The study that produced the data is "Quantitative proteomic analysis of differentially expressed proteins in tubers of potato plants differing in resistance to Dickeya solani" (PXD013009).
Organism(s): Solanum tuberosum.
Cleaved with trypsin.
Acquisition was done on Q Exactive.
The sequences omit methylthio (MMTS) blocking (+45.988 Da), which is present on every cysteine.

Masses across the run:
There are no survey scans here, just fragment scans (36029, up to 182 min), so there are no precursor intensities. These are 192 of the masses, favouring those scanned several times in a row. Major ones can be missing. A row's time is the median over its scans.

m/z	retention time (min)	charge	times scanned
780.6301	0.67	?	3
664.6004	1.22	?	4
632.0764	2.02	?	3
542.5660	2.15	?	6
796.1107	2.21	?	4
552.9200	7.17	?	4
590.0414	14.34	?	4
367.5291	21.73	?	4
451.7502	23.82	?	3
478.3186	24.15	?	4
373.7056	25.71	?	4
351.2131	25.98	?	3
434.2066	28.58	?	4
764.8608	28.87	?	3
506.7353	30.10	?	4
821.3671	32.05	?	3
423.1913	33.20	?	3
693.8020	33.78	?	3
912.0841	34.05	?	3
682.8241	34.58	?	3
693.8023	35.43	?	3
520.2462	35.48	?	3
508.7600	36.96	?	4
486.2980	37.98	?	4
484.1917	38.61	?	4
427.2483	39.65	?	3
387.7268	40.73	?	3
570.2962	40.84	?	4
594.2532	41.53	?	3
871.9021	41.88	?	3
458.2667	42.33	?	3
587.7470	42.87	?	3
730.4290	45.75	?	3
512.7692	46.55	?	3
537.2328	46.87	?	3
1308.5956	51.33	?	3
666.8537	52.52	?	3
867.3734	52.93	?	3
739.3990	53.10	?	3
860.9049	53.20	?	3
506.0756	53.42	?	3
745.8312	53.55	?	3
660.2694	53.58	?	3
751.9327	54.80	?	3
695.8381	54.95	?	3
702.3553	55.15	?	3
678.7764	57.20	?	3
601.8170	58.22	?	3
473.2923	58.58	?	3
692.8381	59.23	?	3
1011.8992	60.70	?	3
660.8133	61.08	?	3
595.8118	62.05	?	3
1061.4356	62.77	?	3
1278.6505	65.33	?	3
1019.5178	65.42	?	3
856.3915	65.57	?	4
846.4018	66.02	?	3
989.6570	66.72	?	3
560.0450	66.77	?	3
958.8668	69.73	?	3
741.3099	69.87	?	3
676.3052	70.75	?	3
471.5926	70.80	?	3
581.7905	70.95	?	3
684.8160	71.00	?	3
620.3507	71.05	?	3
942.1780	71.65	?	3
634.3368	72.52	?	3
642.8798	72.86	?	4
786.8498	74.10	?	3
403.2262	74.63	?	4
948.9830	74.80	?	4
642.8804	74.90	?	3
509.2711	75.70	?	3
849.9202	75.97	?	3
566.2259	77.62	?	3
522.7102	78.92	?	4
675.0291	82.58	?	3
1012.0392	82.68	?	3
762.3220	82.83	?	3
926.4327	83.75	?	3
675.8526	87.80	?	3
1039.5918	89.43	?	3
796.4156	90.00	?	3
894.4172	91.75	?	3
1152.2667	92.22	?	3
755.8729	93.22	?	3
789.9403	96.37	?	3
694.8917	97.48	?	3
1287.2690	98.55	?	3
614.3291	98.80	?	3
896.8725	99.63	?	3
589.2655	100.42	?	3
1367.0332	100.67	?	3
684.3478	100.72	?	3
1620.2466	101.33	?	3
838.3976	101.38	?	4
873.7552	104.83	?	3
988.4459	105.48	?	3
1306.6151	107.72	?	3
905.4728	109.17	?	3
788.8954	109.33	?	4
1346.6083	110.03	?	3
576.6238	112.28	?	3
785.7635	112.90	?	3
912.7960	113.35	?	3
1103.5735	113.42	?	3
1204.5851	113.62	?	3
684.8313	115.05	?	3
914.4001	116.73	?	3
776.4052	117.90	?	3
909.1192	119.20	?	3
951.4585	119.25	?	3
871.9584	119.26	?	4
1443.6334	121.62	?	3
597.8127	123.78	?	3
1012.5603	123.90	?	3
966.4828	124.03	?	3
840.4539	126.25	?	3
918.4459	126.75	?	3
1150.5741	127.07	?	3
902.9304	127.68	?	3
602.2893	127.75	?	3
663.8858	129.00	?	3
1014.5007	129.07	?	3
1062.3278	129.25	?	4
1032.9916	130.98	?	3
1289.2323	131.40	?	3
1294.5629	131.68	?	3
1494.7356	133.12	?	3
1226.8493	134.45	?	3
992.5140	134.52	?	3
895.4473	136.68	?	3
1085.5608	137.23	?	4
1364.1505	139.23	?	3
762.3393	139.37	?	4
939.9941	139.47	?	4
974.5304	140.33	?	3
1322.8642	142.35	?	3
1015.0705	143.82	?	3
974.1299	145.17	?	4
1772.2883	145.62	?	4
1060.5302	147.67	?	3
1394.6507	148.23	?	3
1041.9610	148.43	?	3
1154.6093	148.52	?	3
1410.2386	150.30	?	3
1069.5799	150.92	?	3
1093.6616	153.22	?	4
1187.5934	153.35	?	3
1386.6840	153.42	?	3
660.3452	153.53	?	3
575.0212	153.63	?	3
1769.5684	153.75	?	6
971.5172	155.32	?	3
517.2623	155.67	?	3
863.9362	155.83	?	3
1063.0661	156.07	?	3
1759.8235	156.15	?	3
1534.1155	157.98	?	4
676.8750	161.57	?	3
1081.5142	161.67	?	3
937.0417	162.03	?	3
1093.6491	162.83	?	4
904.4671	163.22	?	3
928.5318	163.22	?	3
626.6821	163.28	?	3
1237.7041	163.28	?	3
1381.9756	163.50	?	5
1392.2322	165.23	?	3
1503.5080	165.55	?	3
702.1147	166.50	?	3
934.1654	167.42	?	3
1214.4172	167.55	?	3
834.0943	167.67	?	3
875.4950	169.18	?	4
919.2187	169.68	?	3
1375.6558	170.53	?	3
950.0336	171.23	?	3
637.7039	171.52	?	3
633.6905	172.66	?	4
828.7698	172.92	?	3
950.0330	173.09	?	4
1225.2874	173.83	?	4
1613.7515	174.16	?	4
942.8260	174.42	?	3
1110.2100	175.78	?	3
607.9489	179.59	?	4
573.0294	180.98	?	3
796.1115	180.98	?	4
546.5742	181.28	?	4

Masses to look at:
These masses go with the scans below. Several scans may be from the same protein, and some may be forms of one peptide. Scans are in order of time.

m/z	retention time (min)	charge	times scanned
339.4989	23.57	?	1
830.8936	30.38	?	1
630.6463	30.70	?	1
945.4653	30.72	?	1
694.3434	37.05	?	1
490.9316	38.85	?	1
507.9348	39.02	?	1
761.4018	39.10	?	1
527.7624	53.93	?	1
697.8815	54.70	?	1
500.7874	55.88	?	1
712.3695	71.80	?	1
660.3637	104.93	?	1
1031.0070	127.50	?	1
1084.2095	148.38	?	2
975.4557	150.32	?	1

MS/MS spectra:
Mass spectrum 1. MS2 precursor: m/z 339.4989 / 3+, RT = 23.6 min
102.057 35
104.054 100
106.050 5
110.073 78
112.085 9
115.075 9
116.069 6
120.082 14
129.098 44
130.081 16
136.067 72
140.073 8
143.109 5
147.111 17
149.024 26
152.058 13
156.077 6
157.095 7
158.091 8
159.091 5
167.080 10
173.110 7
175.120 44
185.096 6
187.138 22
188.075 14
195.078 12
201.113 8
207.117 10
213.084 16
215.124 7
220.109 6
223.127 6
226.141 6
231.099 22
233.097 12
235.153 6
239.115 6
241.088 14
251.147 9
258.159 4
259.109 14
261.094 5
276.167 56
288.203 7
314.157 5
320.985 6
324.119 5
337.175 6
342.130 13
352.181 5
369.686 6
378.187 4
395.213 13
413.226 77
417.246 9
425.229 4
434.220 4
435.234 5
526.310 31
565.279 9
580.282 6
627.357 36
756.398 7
What each peak is: 175.120: y_1, 276.167: y_2, 413.226: y_3, 207.117: y_3++, 526.310: y_4, 627.357: y_5, 756.398: y_6, 261.094: b_2, 158.091: y_1-NH3, 258.159: y_2-H2O, 395.213: y_3-H2O, 434.220: y_7-H2O++, 233.097: a_2, 231.099: int ET, 239.115: int HT, 102.057: Imm-E, 104.054: Imm-M, 110.073: Imm-H
Putative IDs:
1) MEETLHTR - near certain
From: ATP-dependent Clp protease ATP-binding subunit clpA homolog CD4B, chloroplastic (LOC102577503, M1B5I2)

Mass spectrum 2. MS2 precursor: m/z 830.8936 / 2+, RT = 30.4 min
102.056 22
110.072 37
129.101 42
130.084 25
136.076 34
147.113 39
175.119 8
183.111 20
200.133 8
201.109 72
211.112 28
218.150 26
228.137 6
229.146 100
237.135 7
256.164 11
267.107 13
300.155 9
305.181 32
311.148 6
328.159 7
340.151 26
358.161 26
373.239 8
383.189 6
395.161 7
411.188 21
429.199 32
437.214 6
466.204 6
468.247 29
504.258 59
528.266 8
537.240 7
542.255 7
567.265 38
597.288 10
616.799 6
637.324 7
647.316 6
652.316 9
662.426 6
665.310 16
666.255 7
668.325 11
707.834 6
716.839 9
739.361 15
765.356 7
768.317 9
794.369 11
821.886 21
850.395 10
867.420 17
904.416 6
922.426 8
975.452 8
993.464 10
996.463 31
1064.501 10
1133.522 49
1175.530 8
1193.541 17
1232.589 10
What each peak is: 147.113: y_1, 218.150: y_2, 305.181: y_3, 468.247: y_4, 597.288: y_5, 668.325: y_6, 739.361: y_7, 867.420: y_8, 996.463: y_9, 1133.522: y_10, 567.265: y_10++, 1232.589: y_11, 616.799: y_11++, 652.316: y_12++, 716.839: y_13++, 358.161: b_3, 429.199: b_4, 528.266: b_5, 794.369: b_7, 922.426: b_8, 993.464: b_9, 1064.501: b_10, 1193.541: b_11, 129.101: y_1-H2O, 850.395: y_8-NH3, 707.834: y_13-H2O++, 340.151: b_3-H2O, 411.188: b_4-H2O, 647.316: b_6-H2O, 904.416: b_8-H2O, 975.452: b_9-H2O, 1175.530: b_11-H2O, 102.056: a_1, 821.886: precursor-H2O++, 237.135: int VH, 267.107: int HE, 300.155: int VEA, 437.214: int EAVH, 466.204: int HEQA, 110.072: Imm-H, 136.076: Imm-Y
Putative IDs:
1) EVEAVHEQAAEYSAK - near certain
From: Uncharacterized protein (KY290_008535, A0ABQ7W8N5)

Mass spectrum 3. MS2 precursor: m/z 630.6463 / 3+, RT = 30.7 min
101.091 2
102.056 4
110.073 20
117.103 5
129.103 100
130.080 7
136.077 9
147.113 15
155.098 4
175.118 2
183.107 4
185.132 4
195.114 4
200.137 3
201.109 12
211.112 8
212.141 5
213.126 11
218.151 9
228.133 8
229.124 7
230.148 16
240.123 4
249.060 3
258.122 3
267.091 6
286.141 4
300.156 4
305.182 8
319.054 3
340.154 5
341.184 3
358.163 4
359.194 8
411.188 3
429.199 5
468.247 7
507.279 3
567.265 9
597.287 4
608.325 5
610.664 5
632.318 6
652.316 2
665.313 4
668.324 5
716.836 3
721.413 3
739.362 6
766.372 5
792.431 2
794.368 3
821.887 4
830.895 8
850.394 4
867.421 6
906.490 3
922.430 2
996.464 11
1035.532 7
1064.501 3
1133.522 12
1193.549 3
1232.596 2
Against scan 2, the neutral mass is about 229.14 Da heavier. Shared peaks include scan 2's y_7, y_8, y_9, y_10, y_10++, y_11, y_12++ and y_13++.
What each peak is: 147.113: y_1, 218.151: y_2, 305.182: y_3, 468.247: y_4, 597.287: y_5, 668.324: y_6, 739.362: y_7, 867.421: y_8, 996.464: y_9, 1133.522: y_10, 567.265: y_10++, 1232.596: y_11, 652.316: y_12++, 716.836: y_13++, 766.372: y_14++, 830.895: y_15++, 230.148: b_2, 359.194: b_3, 129.103: y_1-H2O, 850.394: y_8-NH3, 821.887: y_15-H2O++, 212.141: b_2-H2O, 213.126: b_2-NH3, 341.184: b_3-H2O, 300.156: int VEA, 358.163: int EVE, 429.199: int EVEA, 102.056: Imm-E, 110.073: Imm-H, 136.077: Imm-Y
Putative IDs:
1) TKEVEAVHEQAAEYSAK - near certain
From: Uncharacterized protein (KY290_008535, A0ABQ7W8N5)

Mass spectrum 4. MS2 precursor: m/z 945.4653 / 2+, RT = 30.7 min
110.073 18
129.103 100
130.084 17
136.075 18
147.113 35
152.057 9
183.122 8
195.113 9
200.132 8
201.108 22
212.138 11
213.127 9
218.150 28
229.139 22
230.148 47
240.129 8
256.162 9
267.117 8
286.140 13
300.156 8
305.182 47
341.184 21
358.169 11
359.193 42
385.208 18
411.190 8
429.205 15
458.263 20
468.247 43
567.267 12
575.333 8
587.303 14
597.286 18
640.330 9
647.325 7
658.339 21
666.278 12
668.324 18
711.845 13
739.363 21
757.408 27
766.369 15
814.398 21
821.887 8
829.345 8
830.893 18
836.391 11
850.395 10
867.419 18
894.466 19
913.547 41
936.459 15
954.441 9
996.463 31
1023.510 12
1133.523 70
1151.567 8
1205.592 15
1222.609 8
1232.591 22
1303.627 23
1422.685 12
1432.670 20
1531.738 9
The same neutral mass as scan 3, in a different charge state and at about the same time. Shared peaks include that scan's y_7, y_8, y_9, y_10, y_10++, y_11, y_14++ and y_15++.
What each peak is: 147.113: y_1, 218.150: y_2, 305.182: y_3, 468.247: y_4, 597.286: y_5, 668.324: y_6, 739.363: y_7, 867.419: y_8, 996.463: y_9, 1133.523: y_10, 567.267: y_10++, 1232.591: y_11, 1303.627: y_12, 1432.670: y_13, 1531.738: y_14, 766.369: y_14++, 830.893: y_15++, 230.148: b_2, 359.193: b_3, 458.263: b_4, 587.303: b_5, 658.339: b_6, 757.408: b_7, 894.466: b_8, 1023.510: b_9, 1151.567: b_10, 1222.609: b_11, 647.325: b_12++, 1422.685: b_13, 711.845: b_13++, 129.103: y_1-H2O, 130.084: y_1-NH3, 850.395: y_8-NH3, 821.887: y_15-H2O++, 212.138: b_2-H2O, 341.184: b_3-H2O, 640.330: b_6-H2O, 936.459: precursor-H2O++, 300.156: int VEA, 110.073: Imm-H, 136.075: Imm-Y
Putative IDs:
1) TKEVEAVHEQAAEYSAK - near certain
From: Uncharacterized protein (KY290_008535, A0ABQ7W8N5)

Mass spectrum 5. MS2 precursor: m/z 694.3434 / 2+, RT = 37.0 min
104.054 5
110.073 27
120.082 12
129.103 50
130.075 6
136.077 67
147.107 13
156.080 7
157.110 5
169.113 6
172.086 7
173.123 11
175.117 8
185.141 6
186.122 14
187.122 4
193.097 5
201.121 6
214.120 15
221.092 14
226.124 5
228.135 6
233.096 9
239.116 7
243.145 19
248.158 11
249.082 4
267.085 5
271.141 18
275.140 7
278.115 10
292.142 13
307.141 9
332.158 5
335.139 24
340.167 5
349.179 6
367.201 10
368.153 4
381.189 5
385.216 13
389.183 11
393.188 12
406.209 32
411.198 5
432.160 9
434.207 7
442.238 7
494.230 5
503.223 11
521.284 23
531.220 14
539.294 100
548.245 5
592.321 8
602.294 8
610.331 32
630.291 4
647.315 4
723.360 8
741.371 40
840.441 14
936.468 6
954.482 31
What each peak is: 248.158: y_2, 385.216: y_3, 442.238: y_4, 539.294: y_5, 610.331: y_6, 741.371: y_7, 840.441: y_8, 954.482: y_9, 221.092: b_2, 278.115: b_3, 335.139: b_4, 434.207: b_5, 548.245: b_6, 647.315: b_7, 129.103: y_1-H2O, 521.284: y_5-H2O, 592.321: y_6-H2O, 723.360: y_7-H2O, 936.468: y_9-H2O, 531.220: b_6-NH3, 630.291: b_7-NH3, 193.097: a_2, 307.141: a_4, 406.209: a_5, 214.120: int VN, 239.116: int HT, 271.141: int GVN, 292.142: int PGH, 393.188: int PGHT, 104.054: Imm-M, 110.073: Imm-H, 136.077: Imm-Y
Putative IDs:
1) YGGGVNVMAPGHTK - near certain
From: Uncharacterized protein (KY290_008535, A0ABQ7W8N5)

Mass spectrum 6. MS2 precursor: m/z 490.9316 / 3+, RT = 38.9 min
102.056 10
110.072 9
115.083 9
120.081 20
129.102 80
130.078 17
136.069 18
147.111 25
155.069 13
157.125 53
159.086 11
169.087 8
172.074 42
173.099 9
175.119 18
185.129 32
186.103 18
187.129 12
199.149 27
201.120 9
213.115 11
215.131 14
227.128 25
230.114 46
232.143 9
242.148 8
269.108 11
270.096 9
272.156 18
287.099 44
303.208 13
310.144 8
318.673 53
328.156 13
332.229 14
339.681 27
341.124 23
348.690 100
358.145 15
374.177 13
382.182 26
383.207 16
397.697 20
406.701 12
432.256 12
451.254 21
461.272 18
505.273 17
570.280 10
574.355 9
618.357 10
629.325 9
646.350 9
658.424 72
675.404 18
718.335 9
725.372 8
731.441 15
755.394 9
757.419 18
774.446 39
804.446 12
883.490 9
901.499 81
What each peak is: 147.111: y_1, 332.229: y_3, 461.272: y_4, 574.355: y_5, 675.404: y_6, 804.446: y_7, 901.499: y_8, 451.254: y_8++, 185.129: b_2, 129.102: y_1-H2O, 883.490: y_8-H2O, 102.056: Imm-E
Putative IDs:
1) IANGDVPETIEGKK - toss-up
2) IANGDVPETLEGKK - long shot
Mass alone cannot separate the I and L versions.
From: ATP-dependent Clp protease ATP-binding subunit clpA homolog CD4B, chloroplastic (LOC102577503, M1B5I2)

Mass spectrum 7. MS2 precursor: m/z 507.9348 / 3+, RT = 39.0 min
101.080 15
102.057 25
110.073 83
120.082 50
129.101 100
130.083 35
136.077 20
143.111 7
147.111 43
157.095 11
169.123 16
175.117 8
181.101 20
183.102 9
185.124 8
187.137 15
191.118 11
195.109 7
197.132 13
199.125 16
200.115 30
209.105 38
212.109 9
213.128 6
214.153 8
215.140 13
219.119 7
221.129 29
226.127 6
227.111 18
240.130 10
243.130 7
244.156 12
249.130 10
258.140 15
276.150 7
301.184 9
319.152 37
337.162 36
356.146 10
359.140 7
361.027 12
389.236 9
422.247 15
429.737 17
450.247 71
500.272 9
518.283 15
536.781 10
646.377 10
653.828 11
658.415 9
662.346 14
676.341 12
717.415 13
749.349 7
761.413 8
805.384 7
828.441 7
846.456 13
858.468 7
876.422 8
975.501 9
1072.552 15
What each peak is: 147.111: y_1, 389.236: y_3, 518.283: y_4, 646.377: y_5, 717.415: y_6, 846.456: y_7, 975.501: y_8, 1072.552: y_9, 536.781: y_9++, 209.105: b_2, 337.162: b_3, 450.247: b_4, 676.341: b_6, 805.384: b_7, 876.422: b_8, 129.101: y_1-H2O, 500.272: y_4-H2O, 828.441: y_7-H2O, 319.152: b_3-H2O, 356.146: int PEE, 110.073: Imm-H
Putative IDs:
1) HAQLPEEAKELEK - near certain
From: ATP-dependent Clp protease ATP-binding subunit clpA homolog CD4B, chloroplastic (LOC102577503, M1B5I2)

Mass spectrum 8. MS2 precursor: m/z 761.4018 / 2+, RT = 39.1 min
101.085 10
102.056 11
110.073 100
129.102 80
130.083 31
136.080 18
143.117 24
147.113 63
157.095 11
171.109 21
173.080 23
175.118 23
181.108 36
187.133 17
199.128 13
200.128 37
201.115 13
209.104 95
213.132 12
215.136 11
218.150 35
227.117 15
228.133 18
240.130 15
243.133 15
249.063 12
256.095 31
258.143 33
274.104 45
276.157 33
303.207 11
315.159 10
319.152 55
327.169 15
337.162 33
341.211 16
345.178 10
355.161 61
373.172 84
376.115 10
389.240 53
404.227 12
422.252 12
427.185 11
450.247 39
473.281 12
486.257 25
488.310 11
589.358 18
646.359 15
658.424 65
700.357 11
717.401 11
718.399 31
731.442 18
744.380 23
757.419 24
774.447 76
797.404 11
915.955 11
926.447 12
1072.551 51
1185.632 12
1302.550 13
The same neutral mass as scan 7, in a different charge state and at about the same time. Recurring here: that scan's b_2, b_3, b_4, y_1, y_3 and y_9.
What each peak is: 147.113: y_1, 276.157: y_2, 389.240: y_3, 1072.551: y_9, 1185.632: y_10, 209.104: b_2, 337.162: b_3, 450.247: b_4, 129.102: y_1-H2O, 258.143: y_2-H2O, 319.152: b_3-H2O, 181.108: a_2, 422.252: a_4, 427.185: int PEEA, 102.056: Imm-E, 110.073: Imm-H
Putative IDs:
1) HAQLPEEAKELEK - near certain
From: ATP-dependent Clp protease ATP-binding subunit clpA homolog CD4B, chloroplastic (LOC102577503, M1B5I2)

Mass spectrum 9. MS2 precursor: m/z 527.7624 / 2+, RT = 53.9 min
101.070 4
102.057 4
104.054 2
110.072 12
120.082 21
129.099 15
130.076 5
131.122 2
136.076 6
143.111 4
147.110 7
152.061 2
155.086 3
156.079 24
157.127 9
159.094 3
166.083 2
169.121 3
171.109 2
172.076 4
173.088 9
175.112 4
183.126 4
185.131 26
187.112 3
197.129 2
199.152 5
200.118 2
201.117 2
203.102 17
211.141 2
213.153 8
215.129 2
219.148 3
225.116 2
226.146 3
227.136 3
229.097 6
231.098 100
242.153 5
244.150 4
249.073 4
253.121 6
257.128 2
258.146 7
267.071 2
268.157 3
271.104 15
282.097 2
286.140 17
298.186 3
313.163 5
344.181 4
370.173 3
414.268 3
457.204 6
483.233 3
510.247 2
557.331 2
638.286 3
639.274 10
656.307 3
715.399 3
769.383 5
What each peak is: 156.079: y_1, 271.104: y_2, 370.173: y_3, 457.204: y_4, 656.307: y_6, 769.383: y_7, 286.140: b_3, 638.286: y_6-H2O, 639.274: y_6-NH3, 258.146: a_3, 101.070: Imm-Q, 110.072: Imm-H
Putative IDs:
1) DGLLQASVDH - near certain
From: Band 7 domain-containing protein (KY290_028893, A0ABQ7UL51)

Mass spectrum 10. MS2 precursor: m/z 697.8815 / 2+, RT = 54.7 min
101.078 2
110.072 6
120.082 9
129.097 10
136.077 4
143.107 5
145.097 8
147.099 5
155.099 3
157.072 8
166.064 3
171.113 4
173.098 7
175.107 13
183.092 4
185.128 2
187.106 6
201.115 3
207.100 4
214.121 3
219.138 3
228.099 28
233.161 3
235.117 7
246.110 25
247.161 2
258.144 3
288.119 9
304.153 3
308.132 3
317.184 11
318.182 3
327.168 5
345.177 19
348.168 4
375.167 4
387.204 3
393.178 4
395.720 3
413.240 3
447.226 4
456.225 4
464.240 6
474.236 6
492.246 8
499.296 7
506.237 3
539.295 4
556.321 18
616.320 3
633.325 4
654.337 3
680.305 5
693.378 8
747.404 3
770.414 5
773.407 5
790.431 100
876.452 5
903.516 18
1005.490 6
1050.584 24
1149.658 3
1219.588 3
What each peak is: 499.296: y_5, 556.321: y_6, 693.378: y_7, 790.431: y_8, 395.720: y_8++, 903.516: y_9, 1050.584: y_10, 1149.658: y_11, 246.110: b_3, 345.177: b_4, 492.246: b_5, 539.295: y_6-NH3, 773.407: y_8-NH3, 387.204: y_8-NH3++, 228.099: b_3-H2O, 327.168: b_4-H2O, 474.236: b_5-H2O, 317.184: a_4, 171.113: int AV, 235.117: int PH, 258.144: int SAV, 318.182: int AVF, 110.072: Imm-H, 120.082: Imm-F
Putative IDs:
1) SSAVFLPHGPGAVR - near certain
From: Band 7 domain-containing protein (KY290_028893, A0ABQ7UL51)

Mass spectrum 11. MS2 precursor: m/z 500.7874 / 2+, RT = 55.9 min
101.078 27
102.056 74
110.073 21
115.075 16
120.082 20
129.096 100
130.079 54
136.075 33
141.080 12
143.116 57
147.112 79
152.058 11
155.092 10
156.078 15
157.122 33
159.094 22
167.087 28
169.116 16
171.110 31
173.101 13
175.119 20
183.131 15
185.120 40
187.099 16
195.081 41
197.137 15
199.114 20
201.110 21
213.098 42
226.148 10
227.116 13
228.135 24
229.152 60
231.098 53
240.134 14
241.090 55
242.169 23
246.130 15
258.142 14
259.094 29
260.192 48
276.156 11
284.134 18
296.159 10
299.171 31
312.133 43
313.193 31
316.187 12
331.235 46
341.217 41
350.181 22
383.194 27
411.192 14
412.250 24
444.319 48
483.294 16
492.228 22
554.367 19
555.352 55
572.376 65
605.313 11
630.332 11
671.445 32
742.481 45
What each peak is: 147.112: y_1, 260.192: y_2, 331.235: y_3, 444.319: y_4, 572.376: y_5, 671.445: y_6, 742.481: y_7, 259.094: b_2, 555.352: y_5-NH3, 411.192: b_4-H2O, 102.056: a_1, 231.098: a_2, 299.171: int AVQ, 341.217: int VQL
Putative IDs:
1) EEAVQLALK - near certain
From: Proteasome subunit alpha type (Q3HVM0)

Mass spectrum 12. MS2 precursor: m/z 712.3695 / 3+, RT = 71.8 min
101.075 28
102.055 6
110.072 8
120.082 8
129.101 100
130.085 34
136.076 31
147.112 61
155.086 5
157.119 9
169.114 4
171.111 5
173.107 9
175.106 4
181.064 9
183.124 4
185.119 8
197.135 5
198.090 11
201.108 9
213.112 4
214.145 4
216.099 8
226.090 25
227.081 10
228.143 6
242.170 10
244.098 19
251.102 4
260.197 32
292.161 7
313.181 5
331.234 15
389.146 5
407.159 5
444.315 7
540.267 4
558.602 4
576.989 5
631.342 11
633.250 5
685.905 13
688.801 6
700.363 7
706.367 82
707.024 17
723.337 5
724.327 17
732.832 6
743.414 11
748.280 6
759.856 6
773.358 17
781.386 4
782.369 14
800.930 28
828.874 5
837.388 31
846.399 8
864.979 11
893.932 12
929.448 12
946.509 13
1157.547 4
Compared with scan 11, this peptide measures about 1134.53 Da heavier. Shared peaks include scan 11's y_1, y_2, y_3 and y_4.
What each peak is: 147.112: y_1, 260.197: y_2, 331.234: y_3, 444.315: y_4, 685.905: y_12++, 743.414: y_13++, 800.930: y_14++, 864.979: y_15++, 576.989: y_15+++, 946.509: y_16++, 631.342: y_16+++, 407.159: b_3, 732.832: b_12++, 782.369: b_13++, 846.399: b_14++, 129.101: y_1-H2O, 130.085: y_1-NH3, 389.146: b_3-H2O, 633.250: b_5-NH3, 748.280: b_6-NH3, 688.801: b_11-NH3++, 724.327: b_12-NH3++, 773.358: b_13-H2O++, 837.388: b_14-H2O++, 893.932: b_15-H2O++, 929.448: b_16-H2O++, 216.099: a_2, 706.367: precursor-H2O+++, 171.111: int AV, 102.055: Imm-E, 136.076: Imm-Y
Putative IDs:
1) QDYKDDITREEAVQLALK - near certain
From: Proteasome subunit alpha type (Q3HVM0)

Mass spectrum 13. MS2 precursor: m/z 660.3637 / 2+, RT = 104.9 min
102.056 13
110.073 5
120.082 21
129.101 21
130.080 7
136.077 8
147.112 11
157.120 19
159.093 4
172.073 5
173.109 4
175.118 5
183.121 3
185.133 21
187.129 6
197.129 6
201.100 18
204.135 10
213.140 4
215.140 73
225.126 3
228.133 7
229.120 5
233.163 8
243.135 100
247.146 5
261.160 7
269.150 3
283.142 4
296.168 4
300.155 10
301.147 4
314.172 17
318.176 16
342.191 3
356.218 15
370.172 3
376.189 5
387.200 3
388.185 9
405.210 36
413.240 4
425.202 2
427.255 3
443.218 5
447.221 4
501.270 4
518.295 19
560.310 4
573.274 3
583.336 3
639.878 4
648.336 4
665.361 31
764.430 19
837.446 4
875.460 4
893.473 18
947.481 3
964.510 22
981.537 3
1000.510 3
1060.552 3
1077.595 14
What each peak is: 147.112: y_1, 204.135: y_2, 318.176: y_3, 405.210: y_4, 518.295: y_5, 665.361: y_6, 764.430: y_7, 893.473: y_8, 964.510: y_9, 1077.595: y_10, 243.135: b_2, 356.218: b_3, 427.255: b_4, 129.101: y_1-H2O, 301.147: y_3-NH3, 387.200: y_4-H2O, 388.185: y_4-NH3, 501.270: y_5-NH3, 648.336: y_6-NH3, 875.460: y_8-H2O, 947.481: y_9-NH3, 225.126: b_2-H2O, 215.140: a_2, 172.073: int NG, 229.120: int EV, 233.163: int FL-CO, 247.146: int VF, 261.160: int FL, 300.155: int AEV, 314.172: int ELA, 376.189: int EVF, 413.240: int LAEV, 447.221: int AEVF, 102.056: Imm-E, 120.082: Imm-F
Putative IDs:
1) LELAEVFLSNGK - near certain
From: Proteasome subunit alpha type (Q3HVM0)

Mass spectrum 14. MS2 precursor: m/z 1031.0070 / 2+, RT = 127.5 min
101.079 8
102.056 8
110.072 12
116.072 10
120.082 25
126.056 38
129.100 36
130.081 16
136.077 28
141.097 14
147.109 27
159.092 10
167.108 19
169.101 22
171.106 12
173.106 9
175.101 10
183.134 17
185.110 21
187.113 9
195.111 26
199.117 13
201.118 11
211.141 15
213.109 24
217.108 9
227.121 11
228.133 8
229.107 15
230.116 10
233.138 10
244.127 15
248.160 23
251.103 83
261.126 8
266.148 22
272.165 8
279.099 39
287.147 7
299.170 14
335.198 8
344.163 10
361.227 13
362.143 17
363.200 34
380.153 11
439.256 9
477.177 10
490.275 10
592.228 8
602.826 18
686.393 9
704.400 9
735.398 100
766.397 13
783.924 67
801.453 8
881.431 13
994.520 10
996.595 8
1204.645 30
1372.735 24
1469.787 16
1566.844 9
What each peak is: 248.160: y_2, 766.397: y_6, 881.431: y_7, 1204.645: y_10, 602.826: y_10++, 1372.735: y_12, 1469.787: y_13, 735.398: y_13++, 1566.844: y_14, 783.924: y_14++, 279.099: b_2, 592.228: b_5, 251.103: a_2, 266.148: int PPA, 363.200: int PPPA, 439.256: int PLID, 102.056: Imm-E, 120.082: Imm-F, 136.077: Imm-Y
Putative IDs:
1) DYTDPPPAPLIDFEELTK - near certain
From: Uncharacterized protein (KY290_008535, A0ABQ7W8N5)

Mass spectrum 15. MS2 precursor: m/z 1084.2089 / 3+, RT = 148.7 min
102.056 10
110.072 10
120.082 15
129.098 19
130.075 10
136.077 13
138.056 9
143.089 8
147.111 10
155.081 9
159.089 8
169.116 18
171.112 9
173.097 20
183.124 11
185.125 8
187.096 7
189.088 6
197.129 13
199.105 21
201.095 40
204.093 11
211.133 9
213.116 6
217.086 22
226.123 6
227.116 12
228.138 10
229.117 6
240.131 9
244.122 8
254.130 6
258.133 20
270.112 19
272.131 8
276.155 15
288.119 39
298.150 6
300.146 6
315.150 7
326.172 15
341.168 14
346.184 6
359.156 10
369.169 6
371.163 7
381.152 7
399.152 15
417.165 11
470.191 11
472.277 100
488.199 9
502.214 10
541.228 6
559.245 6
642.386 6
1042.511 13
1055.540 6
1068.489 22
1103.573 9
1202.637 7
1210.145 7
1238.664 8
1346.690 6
What each peak is: 147.111: y_1, 276.155: y_2, 472.277: y_4, 642.386: y_6, 1103.573: y_10, 1202.637: y_11, 1055.540: y_19++, 1210.145: y_22++, 1238.664: y_23++, 1346.690: y_25++, 288.119: b_3, 417.165: b_4, 488.199: b_5, 559.245: b_6, 270.112: b_3-H2O, 399.152: b_4-H2O, 470.191: b_5-H2O, 541.228: b_6-H2O, 326.172: int PVE, 359.156: int SEAA, 102.056: Imm-E, 110.072: Imm-H, 159.089: Imm-W
Putative IDs:
1) AESEAADTGPLVTEADIQHIVSSWTGIPVEK - very likely
From: ATP-dependent Clp protease ATP-binding subunit clpA homolog CD4B, chloroplastic (LOC102577503, M1B5I2)

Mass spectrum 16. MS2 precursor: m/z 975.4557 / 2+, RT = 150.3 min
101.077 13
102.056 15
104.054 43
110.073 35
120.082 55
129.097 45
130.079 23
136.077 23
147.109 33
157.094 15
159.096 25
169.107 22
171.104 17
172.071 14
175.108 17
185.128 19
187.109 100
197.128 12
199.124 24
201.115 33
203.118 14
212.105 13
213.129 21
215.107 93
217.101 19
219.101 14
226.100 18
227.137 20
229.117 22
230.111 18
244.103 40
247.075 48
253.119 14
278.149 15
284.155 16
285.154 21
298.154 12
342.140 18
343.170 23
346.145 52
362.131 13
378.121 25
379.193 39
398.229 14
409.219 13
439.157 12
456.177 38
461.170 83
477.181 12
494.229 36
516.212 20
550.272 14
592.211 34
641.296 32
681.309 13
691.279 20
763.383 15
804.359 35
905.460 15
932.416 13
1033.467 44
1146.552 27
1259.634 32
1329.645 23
What each peak is: 494.229: y_4, 641.296: y_5, 932.416: y_7, 1033.467: y_8, 1259.634: y_10, 346.145: b_3, 461.170: b_4, 592.211: b_5, 691.279: b_6, 804.359: b_7, 1146.552: b_10, 187.109: a_2, 477.181: int VMDM, 104.054: Imm-M, 120.082: Imm-F, 136.077: Imm-Y
Putative IDs:
1) DVMDMVLLTQYFDTMK - near certain
From: Band 7 domain-containing protein (KY290_028893, A0ABQ7UL51)

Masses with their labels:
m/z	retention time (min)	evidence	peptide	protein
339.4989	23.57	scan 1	MEETLHTR	ATP-dependent Clp protease ATP-binding subunit clpA homolog CD4B, chloroplastic (M1B5I2)
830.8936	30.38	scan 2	EVEAVHEQAAEYSAK	Uncharacterized protein (A0ABQ7W8N5)
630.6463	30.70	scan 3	TKEVEAVHEQAAEYSAK	Uncharacterized protein (A0ABQ7W8N5)
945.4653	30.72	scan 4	TKEVEAVHEQAAEYSAK	Uncharacterized protein (A0ABQ7W8N5)
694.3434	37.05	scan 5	YGGGVNVMAPGHTK	Uncharacterized protein (A0ABQ7W8N5)
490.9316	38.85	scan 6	IANGDVPETIEGKK (I or L uncertain)	ATP-dependent Clp protease ATP-binding subunit clpA homolog CD4B, chloroplastic (M1B5I2)
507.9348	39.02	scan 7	HAQLPEEAKELEK	ATP-dependent Clp protease ATP-binding subunit clpA homolog CD4B, chloroplastic (M1B5I2)
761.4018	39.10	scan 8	HAQLPEEAKELEK	ATP-dependent Clp protease ATP-binding subunit clpA homolog CD4B, chloroplastic (M1B5I2)
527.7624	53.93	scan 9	DGLLQASVDH	Band 7 domain-containing protein (A0ABQ7UL51)
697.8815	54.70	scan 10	SSAVFLPHGPGAVR	Band 7 domain-containing protein (A0ABQ7UL51)
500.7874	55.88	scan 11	EEAVQLALK	Proteasome subunit alpha type (Q3HVM0)
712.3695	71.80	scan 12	QDYKDDITREEAVQLALK	Proteasome subunit alpha type (Q3HVM0)
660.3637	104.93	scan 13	LELAEVFLSNGK	Proteasome subunit alpha type (Q3HVM0)
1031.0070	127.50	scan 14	DYTDPPPAPLIDFEELTK	Uncharacterized protein (A0ABQ7W8N5)
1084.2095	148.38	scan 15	AESEAADTGPLVTEADIQHIVSSWTGIPVEK	ATP-dependent Clp protease ATP-binding subunit clpA homolog CD4B, chloroplastic (M1B5I2)
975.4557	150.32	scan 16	DVMDMVLLTQYFDTMK	Band 7 domain-containing protein (A0ABQ7UL51)

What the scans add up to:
- Scans 1, 6, 7, 8 and 15: 4 peptides of ATP-dependent Clp protease ATP-binding subunit clpA homolog CD4B, chloroplastic (LOC102577503, M1B5I2). These scans cover residues 317-330, 498-510, 558-588 and 600-607 of its 923 residues.
- Scans 2, 3, 4, 5 and 14: 4 peptides of Uncharacterized protein (KY290_008535, A0ABQ7W8N5). These scans cover residues 2-36 and 156-169 of its 287 residues.
- Scans 9, 10 and 16: 3 peptides of Band 7 domain-containing protein (KY290_028893, A0ABQ7UL51). These scans cover residues 251-266, 274-287 and 295-304 of its 304 residues.
- Scans 11, 12 and 13: 3 peptides of Proteasome subunit alpha type (Q3HVM0). These scans cover residues 177-194 and 210-221 of its 256 residues.